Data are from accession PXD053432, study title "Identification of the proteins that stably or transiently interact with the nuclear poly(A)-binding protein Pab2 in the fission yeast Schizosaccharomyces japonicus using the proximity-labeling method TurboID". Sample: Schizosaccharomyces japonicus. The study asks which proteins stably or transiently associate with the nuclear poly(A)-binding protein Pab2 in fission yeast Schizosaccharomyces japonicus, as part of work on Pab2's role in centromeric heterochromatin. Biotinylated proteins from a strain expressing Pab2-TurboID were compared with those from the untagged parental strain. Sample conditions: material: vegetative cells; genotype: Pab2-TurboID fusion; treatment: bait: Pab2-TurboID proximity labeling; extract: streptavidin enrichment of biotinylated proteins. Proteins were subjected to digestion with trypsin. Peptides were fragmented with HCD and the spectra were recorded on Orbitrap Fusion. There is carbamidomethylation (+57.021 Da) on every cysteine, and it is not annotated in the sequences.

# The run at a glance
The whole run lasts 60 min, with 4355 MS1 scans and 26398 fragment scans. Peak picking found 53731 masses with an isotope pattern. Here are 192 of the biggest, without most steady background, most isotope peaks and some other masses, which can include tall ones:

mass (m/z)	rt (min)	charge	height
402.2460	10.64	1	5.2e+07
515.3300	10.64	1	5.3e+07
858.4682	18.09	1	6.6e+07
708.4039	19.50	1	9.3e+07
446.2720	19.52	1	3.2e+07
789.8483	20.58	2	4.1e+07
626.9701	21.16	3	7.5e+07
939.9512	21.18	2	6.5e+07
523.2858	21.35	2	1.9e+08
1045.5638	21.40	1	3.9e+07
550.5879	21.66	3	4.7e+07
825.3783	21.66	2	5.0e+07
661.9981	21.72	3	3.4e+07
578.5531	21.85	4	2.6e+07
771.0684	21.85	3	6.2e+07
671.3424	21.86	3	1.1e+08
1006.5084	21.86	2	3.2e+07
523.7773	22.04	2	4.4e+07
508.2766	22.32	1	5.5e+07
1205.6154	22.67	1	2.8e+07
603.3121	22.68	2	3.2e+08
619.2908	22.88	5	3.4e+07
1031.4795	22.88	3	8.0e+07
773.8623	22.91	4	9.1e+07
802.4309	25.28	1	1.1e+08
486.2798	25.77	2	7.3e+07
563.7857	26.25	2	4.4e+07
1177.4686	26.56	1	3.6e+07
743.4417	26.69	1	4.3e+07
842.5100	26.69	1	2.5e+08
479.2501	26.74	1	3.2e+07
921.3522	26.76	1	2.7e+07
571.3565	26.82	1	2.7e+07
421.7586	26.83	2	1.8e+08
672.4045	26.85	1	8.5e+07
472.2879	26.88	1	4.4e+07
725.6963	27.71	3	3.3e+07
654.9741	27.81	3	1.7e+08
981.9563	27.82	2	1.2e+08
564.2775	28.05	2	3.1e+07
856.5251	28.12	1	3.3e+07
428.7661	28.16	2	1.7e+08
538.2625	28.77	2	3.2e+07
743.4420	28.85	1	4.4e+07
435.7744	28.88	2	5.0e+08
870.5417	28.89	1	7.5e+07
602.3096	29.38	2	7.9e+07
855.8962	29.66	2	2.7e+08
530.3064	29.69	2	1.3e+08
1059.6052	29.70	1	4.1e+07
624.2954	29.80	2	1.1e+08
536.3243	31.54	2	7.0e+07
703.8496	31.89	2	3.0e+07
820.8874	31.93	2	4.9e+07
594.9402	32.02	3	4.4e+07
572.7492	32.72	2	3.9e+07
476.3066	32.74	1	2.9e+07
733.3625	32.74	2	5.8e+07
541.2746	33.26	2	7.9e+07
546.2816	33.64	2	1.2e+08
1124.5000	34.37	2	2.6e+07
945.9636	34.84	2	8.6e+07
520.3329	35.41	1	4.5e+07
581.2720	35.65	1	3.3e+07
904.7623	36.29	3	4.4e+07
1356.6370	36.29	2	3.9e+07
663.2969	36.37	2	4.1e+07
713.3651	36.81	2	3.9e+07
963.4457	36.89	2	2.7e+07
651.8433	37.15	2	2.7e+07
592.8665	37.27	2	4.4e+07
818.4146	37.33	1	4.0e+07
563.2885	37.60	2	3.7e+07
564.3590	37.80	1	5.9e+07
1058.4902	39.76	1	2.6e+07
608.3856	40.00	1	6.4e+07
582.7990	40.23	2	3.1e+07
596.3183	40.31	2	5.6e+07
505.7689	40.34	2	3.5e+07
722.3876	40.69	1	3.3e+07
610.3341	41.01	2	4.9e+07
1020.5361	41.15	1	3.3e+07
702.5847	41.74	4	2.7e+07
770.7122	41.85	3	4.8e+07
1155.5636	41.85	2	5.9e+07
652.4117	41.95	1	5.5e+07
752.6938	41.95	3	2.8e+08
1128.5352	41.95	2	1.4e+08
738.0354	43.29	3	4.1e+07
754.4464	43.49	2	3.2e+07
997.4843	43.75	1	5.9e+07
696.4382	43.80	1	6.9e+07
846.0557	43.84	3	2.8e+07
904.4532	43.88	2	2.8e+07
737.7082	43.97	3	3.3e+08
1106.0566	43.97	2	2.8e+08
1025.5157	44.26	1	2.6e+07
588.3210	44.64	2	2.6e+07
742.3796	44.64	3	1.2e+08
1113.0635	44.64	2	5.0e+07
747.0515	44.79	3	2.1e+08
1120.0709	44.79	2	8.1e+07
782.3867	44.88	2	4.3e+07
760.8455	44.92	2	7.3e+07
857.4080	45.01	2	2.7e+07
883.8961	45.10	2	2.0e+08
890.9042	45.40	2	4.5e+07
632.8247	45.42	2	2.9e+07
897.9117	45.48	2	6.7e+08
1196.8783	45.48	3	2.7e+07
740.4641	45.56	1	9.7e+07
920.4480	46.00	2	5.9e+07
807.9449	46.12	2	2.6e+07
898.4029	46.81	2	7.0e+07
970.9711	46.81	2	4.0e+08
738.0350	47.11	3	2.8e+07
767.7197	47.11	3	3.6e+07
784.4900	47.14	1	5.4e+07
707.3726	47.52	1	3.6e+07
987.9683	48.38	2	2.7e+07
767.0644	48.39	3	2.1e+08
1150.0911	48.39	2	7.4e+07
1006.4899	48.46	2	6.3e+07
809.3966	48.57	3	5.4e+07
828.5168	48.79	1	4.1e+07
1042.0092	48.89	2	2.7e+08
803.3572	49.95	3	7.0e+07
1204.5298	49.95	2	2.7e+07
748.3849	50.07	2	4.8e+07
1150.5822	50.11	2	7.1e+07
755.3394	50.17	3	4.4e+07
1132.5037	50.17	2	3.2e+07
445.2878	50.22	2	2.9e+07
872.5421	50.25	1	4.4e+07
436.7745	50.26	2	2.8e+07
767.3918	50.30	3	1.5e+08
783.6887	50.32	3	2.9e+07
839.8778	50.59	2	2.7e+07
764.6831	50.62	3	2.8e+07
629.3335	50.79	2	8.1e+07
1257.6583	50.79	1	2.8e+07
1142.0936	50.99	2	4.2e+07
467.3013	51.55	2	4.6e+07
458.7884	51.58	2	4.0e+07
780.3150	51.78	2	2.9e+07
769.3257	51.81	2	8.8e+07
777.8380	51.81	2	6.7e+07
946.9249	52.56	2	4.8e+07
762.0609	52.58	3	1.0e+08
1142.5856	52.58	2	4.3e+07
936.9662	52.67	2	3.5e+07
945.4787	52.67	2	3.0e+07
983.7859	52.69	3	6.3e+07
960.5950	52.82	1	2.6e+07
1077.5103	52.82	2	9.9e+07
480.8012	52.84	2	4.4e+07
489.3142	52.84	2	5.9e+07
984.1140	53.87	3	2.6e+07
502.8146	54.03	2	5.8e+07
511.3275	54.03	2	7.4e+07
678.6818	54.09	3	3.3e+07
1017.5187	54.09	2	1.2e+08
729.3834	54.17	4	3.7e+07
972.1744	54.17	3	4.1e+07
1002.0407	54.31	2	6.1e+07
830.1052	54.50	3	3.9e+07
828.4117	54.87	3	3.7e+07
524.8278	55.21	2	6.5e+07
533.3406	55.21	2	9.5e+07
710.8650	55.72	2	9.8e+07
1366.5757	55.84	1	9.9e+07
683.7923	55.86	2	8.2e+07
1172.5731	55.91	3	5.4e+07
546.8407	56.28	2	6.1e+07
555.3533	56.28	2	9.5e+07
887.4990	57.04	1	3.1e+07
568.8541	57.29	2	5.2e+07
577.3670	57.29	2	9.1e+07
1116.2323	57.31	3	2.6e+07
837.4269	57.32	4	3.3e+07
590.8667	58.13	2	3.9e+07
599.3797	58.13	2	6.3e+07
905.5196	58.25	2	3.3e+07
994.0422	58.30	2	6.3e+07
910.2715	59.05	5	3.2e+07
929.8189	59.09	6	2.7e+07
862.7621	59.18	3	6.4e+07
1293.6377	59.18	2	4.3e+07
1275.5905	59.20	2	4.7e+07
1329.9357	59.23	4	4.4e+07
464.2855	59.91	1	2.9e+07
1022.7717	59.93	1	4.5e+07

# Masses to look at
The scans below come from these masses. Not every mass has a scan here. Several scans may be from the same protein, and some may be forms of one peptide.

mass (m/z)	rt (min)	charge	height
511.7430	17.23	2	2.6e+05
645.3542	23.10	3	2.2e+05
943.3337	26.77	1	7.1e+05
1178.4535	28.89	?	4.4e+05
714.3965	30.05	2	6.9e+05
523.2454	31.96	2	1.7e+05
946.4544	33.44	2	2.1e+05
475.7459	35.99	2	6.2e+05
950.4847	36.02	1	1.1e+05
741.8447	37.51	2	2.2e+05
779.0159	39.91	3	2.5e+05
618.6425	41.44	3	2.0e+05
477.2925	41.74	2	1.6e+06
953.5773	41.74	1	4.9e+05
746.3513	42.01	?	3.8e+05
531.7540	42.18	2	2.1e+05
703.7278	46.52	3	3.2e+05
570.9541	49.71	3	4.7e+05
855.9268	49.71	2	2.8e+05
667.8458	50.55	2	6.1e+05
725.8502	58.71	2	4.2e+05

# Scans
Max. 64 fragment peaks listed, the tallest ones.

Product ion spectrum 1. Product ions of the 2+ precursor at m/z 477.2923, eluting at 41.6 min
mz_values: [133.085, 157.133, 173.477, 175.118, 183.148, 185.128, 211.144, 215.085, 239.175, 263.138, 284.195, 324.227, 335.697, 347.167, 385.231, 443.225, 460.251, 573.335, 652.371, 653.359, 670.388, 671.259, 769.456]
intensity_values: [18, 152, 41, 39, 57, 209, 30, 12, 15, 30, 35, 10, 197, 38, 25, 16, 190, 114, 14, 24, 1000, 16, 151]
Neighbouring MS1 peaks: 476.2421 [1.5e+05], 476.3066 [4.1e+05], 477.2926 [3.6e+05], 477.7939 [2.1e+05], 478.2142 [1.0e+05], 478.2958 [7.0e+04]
Explained peaks:
157.133	a2
175.118	y1
183.148	internal-PI-CO
185.128	b2
211.144	internal-PI
284.195	b3
324.227	internal-PIL
335.697	y6^2
347.167	y3
385.231	y7^2
443.225	y4-NH3
460.251	y4
573.335	y5
652.371	y6-H2O
653.359	y6-NH3
670.388	y6
769.456	y7
Possible sequences:
#1 AIVPILGDR, 99%

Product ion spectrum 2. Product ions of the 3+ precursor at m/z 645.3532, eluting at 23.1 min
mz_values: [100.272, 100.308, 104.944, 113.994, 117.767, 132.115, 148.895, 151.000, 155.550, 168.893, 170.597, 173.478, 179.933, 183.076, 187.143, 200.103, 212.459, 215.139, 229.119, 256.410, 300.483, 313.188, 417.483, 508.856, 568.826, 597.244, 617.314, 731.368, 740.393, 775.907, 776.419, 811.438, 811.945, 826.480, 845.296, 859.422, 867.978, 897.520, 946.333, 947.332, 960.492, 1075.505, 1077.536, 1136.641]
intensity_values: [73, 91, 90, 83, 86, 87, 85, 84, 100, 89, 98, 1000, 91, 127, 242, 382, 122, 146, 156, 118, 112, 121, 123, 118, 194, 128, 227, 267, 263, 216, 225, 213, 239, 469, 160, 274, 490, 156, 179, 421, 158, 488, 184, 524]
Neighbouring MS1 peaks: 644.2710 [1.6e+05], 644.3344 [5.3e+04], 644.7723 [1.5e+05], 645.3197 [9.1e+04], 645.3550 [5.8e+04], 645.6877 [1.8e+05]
Explained peaks:
183.076	b2-NH3
200.103	b2
313.188	b3
568.826	y11^2
740.393	y14^2
811.438	y16^2
811.945	y16^2+i
826.480	y7
867.978	y17^2
897.520	y8
1136.641	y11
Possible sequences:
#1 AQLAASQQPAAAPIEKPSR, 90%

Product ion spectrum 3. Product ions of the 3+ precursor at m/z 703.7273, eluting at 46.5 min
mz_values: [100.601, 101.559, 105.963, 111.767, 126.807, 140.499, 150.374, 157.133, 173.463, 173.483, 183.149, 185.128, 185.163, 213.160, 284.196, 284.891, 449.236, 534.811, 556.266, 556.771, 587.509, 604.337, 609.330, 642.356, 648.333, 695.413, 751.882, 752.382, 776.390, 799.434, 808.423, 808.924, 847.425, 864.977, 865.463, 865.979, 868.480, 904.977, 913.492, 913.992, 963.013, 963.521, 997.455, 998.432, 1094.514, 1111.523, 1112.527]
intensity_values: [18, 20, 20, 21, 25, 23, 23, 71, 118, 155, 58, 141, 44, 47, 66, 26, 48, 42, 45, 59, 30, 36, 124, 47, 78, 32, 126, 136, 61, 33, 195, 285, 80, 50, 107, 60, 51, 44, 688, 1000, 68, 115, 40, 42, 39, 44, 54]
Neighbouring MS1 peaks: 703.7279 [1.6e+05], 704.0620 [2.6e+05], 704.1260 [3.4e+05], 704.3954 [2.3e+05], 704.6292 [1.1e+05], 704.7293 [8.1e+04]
Relative to scan 1, the neutral mass is about 1155.59 Da heavier. Shared peaks include scan 1's b2 and b3. Shifted by that mass, divided by the ion's charge: scan 1's y6^2 to 913.492 (y18^2 here).
Explained peaks:
157.133	a2
185.128	b2
284.196	b3
449.236	y5
609.330	y18^3
642.356	y19^3
648.333	y7
751.882	y15^2
752.382	y15^2+i
776.390	y8
808.423	y16^2
808.924	y16^2+i
847.425	y9
865.979	b17-NH3^2
904.977	y18-NH3^2
913.492	y18^2
913.992	y18^2+i
Possible sequences:
#1 AIVPILGDRDVLAQAQSGTGK, 90%

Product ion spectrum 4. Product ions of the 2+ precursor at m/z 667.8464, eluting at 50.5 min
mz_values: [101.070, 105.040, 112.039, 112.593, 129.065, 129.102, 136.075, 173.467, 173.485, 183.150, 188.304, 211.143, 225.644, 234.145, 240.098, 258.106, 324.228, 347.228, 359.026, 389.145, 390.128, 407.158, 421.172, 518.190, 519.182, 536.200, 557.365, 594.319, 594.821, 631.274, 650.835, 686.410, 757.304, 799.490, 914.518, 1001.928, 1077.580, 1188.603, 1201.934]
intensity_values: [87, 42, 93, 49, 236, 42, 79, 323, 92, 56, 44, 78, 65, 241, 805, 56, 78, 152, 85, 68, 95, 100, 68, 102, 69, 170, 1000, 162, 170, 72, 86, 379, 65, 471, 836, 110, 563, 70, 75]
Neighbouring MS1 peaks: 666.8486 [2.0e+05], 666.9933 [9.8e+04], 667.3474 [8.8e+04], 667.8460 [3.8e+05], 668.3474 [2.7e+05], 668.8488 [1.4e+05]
Explained peaks:
101.070	imm(Q)
129.102	y1-H2O
136.075	imm(Y)
183.150	internal-PL-CO
211.143	internal-PL
234.145	y2
240.098	b2-H2O
258.106	b2
324.228	internal-PLL
347.228	y3
407.158	internal-QYD
421.172	b3
518.190	b4-H2O
536.200	b4
557.365	y5
594.319	y10-H2O^2
594.821	y10-H2O^2+i
631.274	b5-H2O
686.410	y6
799.490	y7
914.518	y8
1077.580	y9
1188.603	y10-NH3
Possible sequences:
#1 [+42.0106]-SQYDIEPLLSK, 99%

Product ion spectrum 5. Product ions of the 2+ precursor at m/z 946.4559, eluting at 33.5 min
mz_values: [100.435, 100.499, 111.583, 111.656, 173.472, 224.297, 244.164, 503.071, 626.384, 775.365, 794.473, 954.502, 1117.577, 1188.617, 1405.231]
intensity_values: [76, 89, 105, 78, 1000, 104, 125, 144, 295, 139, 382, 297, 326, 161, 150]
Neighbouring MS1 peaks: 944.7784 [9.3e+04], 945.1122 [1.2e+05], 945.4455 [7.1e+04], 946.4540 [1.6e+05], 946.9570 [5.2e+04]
Explained peaks:
244.164	y2
626.384	y6
794.473	y8
954.502	y9
Possible sequences:
#1 GLNTGGM[+15.9949]GAYCPAPIATPK, 90%

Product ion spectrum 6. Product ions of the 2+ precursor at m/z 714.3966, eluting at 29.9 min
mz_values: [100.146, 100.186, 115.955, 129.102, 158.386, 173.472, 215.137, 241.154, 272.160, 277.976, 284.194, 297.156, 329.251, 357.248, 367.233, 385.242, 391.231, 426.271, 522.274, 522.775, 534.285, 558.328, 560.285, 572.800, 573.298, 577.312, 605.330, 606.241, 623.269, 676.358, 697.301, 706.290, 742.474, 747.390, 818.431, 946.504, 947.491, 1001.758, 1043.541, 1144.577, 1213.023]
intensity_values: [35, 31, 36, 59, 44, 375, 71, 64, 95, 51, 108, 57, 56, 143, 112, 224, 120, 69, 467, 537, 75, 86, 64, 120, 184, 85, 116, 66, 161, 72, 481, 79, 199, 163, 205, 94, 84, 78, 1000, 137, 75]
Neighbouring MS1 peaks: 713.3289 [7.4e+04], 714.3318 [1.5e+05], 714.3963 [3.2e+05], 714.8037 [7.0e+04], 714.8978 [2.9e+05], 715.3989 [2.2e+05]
Explained peaks:
129.102	y1-H2O
215.137	internal-IT
272.160	internal-GIT
284.194	b3
297.156	internal-PQA
357.248	a4
367.233	b4-H2O
385.242	b4
522.274	y11^2
522.775	y11^2+i
534.285	y5
572.800	y12^2
605.330	y6
676.358	y7
747.390	y8
818.431	y9
1043.541	y11
1144.577	y12
Possible sequences:
#1 LGITPQAAAASSVNK, 99%

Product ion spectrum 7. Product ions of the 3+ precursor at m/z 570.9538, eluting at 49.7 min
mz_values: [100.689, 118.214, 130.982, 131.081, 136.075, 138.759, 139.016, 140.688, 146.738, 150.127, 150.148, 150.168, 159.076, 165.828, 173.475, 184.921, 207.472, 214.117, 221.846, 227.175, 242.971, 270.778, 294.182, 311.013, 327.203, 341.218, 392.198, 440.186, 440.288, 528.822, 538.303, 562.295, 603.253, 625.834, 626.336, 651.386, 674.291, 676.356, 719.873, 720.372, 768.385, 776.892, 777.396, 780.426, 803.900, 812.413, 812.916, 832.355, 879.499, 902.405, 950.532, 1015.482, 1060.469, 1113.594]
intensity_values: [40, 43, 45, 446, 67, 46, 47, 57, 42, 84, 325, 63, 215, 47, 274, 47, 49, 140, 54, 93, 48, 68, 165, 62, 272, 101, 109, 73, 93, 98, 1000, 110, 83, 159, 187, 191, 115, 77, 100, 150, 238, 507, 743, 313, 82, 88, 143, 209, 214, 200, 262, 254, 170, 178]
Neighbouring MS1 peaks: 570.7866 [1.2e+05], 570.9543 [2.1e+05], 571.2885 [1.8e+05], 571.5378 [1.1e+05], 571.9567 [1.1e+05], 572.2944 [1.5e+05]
Explained peaks:
131.081	a2
136.075	imm(Y)
159.076	b2
294.182	y2
392.198	internal-PFF
440.186	internal-NSTH
538.303	y4
625.834	y10^2
626.336	y10^2+i
651.386	y5
676.356	y11^2
719.873	y12^2
720.372	y12^2+i
768.385	y13-NH3^2
776.892	y13^2
777.396	y13^2+i
780.426	y6
803.900	y14-NH3^2
812.413	y14^2
812.916	y14^2+i
832.355	b8
879.499	y7
950.532	y8
1060.469	b10
1113.594	y9
Possible sequences:
#1 SANSTHYAVEIPFFK, 99%

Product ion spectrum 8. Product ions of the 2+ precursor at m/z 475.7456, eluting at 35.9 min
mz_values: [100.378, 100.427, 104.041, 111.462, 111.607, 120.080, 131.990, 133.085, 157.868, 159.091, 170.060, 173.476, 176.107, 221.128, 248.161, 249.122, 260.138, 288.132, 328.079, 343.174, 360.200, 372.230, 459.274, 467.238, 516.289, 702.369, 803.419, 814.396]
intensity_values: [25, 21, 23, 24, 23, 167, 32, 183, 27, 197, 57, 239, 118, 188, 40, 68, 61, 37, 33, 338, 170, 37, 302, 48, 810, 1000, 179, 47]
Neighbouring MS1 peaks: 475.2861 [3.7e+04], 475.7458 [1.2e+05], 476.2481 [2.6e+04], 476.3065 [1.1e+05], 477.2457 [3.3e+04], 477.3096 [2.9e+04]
Explained peaks:
120.080	imm(F)
159.091	imm(W)
221.128	a2
249.122	b2
260.138	internal-TW-CO
288.132	internal-TW
343.174	y3-NH3
360.200	y3
459.274	y4
467.238	parent-NH3^2
516.289	y5
702.369	y6
803.419	y7
Possible sequences:
#1 FTWGVANR, 99%

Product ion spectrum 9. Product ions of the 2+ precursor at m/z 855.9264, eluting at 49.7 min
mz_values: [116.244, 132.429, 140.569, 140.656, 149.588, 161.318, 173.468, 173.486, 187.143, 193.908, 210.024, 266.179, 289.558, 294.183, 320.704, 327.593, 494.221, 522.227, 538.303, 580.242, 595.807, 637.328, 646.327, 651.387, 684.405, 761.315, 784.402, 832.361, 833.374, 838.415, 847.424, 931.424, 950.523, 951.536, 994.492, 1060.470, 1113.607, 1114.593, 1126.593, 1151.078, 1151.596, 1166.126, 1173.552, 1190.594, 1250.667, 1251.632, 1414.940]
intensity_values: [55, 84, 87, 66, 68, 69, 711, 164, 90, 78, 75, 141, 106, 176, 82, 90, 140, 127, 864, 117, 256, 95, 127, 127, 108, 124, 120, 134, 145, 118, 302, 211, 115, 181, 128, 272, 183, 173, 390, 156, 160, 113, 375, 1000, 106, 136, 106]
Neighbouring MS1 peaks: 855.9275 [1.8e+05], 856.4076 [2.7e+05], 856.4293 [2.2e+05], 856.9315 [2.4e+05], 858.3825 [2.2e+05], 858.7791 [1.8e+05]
Same neutral mass as scan 7, in a different charge state and at about the same time. The peaks in common include scan 7's b8, b10, y2, y4, y5, y8 and y9.
Explained peaks:
294.183	y2
522.227	b10-NH3^2
538.303	y4
580.242	b6-H2O
651.387	y5
761.315	b7
832.361	b8
847.424	parent-NH3^2
931.424	b9
950.523	y8
1060.470	b10
1113.607	y9
1173.552	b11
1250.667	y10
Possible sequences:
#1 SANSTHYAVEIPFFK, 99%

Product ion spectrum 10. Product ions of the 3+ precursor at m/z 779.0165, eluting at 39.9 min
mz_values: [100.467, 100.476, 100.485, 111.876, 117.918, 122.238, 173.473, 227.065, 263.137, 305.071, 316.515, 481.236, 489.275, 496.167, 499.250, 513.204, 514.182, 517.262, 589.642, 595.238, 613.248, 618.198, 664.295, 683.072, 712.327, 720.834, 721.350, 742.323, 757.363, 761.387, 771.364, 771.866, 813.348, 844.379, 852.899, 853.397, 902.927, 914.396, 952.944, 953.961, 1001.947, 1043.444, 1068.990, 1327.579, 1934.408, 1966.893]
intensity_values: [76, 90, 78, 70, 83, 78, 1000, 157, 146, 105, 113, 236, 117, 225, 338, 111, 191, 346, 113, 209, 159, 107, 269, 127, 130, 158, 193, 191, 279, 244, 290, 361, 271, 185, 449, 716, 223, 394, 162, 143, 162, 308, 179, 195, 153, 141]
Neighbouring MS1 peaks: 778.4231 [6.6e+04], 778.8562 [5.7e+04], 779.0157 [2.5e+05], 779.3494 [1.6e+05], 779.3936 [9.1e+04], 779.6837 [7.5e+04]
Explained peaks:
227.065	b2-H2O
514.182	b5-H2O
613.248	b6-H2O
664.295	y12^2
712.327	y13-NH3^2
720.834	y13^2
742.323	y6
771.364	y14^2
771.866	y14^2+i
813.348	y7
844.379	y15-NH3^2
852.899	y15^2
853.397	y15^2+i
914.396	y8
952.944	y17^2
1043.444	y9
1327.579	y12
Possible sequences:
#1 EDGETVYTIGNLETADDAEHR, 90%

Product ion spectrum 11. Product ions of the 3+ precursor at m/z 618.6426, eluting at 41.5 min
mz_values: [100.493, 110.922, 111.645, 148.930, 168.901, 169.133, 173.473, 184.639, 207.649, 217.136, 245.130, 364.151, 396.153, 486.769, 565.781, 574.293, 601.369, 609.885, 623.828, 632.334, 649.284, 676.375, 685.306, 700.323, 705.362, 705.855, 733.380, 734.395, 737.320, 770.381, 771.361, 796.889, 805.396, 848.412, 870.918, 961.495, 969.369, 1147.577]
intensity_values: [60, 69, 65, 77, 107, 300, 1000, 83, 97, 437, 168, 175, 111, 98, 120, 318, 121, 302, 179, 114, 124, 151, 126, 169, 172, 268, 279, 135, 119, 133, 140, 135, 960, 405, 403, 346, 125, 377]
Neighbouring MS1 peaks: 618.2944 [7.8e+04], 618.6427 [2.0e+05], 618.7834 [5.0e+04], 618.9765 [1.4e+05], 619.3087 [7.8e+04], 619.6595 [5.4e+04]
Explained peaks:
217.136	a2
245.130	b2
364.151	internal-AEY
565.781	y9-NH3^2
574.293	y9^2
623.828	y10^2
676.375	y5
705.362	y11^2
733.380	y6
796.889	y13-NH3^2
805.396	y13^2
848.412	y7
870.918	y14^2
961.495	y8
1147.577	y9
Possible sequences:
#1 IMAEYVWIDGHNHLR, 99%

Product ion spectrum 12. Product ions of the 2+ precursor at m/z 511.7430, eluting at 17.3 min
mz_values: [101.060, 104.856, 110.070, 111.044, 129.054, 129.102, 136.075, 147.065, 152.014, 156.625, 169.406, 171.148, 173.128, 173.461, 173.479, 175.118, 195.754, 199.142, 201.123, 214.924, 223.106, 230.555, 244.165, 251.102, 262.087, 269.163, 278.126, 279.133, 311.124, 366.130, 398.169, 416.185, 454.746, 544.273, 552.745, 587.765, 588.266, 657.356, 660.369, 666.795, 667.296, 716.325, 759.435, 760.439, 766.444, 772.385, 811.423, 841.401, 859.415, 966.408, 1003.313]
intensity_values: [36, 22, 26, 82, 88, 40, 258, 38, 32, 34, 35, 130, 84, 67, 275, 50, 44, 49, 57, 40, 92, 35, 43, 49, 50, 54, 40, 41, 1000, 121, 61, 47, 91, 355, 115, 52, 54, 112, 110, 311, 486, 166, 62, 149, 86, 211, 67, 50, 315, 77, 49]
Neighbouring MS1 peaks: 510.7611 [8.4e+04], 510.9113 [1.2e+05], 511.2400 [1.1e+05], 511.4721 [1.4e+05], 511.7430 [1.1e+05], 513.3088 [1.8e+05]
Explained peaks:
129.102	y1-H2O
136.075	imm(Y)
223.106	a2
251.102	b2
366.130	b3
398.169	internal-PQGD
544.273	y5
657.356	y6
772.385	y7
841.401	y8-H2O
859.415	y8
Possible sequences:
#1 YSDLPQGDK, 98%

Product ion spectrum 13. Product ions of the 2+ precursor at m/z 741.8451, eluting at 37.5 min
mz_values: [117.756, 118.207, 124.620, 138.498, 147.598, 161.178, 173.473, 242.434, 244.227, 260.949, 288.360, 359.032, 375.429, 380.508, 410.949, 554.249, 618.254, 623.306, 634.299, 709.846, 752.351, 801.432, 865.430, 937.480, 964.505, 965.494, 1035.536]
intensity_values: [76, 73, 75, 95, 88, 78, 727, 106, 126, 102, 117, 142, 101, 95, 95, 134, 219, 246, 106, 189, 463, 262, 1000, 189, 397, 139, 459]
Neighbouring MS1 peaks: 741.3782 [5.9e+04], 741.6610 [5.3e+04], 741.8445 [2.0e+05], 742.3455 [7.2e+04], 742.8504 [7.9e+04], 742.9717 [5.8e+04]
Explained peaks:
618.254	b7
623.306	y5
709.846	parent-CH4SO^2
752.351	y6
801.432	y7-CH4SO
865.430	y7
964.505	y8
1035.536	y9
Possible sequences:
#1 ADGGM[+15.9949]AVIESLM[+15.9949]EK, 90%

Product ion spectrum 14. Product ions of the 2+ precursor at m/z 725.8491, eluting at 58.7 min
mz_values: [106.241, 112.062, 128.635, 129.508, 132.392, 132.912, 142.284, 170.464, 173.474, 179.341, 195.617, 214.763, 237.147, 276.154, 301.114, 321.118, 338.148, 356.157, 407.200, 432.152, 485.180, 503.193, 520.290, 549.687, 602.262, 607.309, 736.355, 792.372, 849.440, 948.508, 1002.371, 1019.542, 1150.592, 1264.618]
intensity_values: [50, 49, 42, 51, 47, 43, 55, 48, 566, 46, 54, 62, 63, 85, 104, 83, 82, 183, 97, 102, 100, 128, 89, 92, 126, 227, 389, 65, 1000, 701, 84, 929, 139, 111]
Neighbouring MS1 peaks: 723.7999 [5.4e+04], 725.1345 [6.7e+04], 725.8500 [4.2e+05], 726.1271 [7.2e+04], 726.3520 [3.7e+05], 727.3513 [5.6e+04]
Explained peaks:
276.154	y2
301.114	b4
407.200	y3
432.152	b5
485.180	b6-H2O
503.193	b6
520.290	y4
602.262	b7
607.309	y5
736.355	y6
849.440	y7
948.508	y8
1019.542	y9
1150.592	y10
1264.618	y12
Possible sequences:
#1 ADGGMAVIESLMEK, 99%

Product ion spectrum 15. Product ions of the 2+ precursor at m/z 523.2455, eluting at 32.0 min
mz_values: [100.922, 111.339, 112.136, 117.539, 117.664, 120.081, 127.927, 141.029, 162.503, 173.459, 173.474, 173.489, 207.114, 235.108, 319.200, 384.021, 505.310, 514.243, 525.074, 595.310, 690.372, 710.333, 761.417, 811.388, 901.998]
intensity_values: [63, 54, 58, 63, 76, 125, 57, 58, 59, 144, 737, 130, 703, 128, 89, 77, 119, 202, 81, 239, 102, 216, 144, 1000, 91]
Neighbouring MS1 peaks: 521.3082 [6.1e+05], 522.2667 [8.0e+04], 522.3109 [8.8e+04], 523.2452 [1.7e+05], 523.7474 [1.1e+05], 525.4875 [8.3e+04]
Explained peaks:
120.081	imm(F)
207.114	a2
235.108	b2
319.200	y3
514.243	parent-H2O^2
595.310	y5
710.333	y6
811.388	y7
Possible sequences:
#1 SFTDFETAK, 85%

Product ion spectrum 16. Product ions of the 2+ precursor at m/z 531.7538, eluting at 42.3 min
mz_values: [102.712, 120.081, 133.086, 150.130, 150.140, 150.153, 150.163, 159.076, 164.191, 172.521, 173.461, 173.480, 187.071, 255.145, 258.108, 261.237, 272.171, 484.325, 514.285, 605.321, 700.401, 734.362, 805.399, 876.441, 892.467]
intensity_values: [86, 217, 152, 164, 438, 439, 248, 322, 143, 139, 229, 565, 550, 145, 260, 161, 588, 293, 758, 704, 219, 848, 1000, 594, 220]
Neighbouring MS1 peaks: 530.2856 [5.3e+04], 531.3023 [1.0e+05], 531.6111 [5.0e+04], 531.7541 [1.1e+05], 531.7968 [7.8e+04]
Explained peaks:
120.081	imm(F)
159.076	a2
187.071	b2
255.145	y2-NH3
258.108	b3
272.171	y2
605.321	y4
734.362	y5
805.399	y6
876.441	y7
Possible sequences:
#1 DAAAEFWPR, 99%

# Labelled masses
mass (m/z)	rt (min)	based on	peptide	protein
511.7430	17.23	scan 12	YSDLPQGDK	gln1
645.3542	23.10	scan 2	AQLAASQQPAAAPIEKPSR	dhp1
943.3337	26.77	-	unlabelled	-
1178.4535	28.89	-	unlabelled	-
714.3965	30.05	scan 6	LGITPQAAAASSVNK	dhp1
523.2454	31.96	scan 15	SFTDFETAK	ade1
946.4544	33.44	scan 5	GLNTGGM[+15.9949]GAYCPAPIATPK	ade1
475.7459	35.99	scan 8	FTWGVANR	gln1
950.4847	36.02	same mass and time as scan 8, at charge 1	FTWGVANR	gln1
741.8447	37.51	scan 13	ADGGM[+15.9949]AVIESLM[+15.9949]EK	gln1
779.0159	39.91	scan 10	EDGETVYTIGNLETADDAEHR	ade1
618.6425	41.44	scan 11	IMAEYVWIDGHNHLR	gln1
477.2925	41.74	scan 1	AIVPILGDR	tif1
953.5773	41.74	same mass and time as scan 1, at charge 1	AIVPILGDR	tif1
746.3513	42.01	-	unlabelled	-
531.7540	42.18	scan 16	DAAAEFWPR	wos2
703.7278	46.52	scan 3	AIVPILGDRDVLAQAQSGTGK	tif1
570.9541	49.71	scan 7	SANSTHYAVEIPFFK	wos2
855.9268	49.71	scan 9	SANSTHYAVEIPFFK	wos2
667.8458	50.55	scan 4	[+42.0106]-SQYDIEPLLSK	gln1
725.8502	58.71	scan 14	ADGGMAVIESLMEK	gln1

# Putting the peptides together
- Scans 1 and 3: 2 peptides of ATP-dependent RNA helicase eIF4A (tif1, B6K7Q6). These scans cover residues 49-69 of its 392 residues.
- Scans 2 and 6: 2 peptides of 5'-3' exoribonuclease (dhp1, B6K211). These scans cover residues 489-503 and 511-529 of its 963 residues.
- Scans 4, 8, 11, 12, 13 and 14: 5 peptides of Glutamine synthetase (gln1, B6JVF1). These scans cover residues 2-12, 19-42, 246-259 and 291-298 of its 341 residues.
- Scans 5, 10 and 15: 3 peptides of Phosphoribosylamine-glycine ligase (ade1, B6K3F6). These scans cover residues 131-139, 233-251 and 759-779 of its 791 residues.
- Scans 7, 9 and 16: 2 peptides of CS domain-containing protein (wos2, B6K518). These scans cover residues 52-66 and 90-98 of its 172 residues.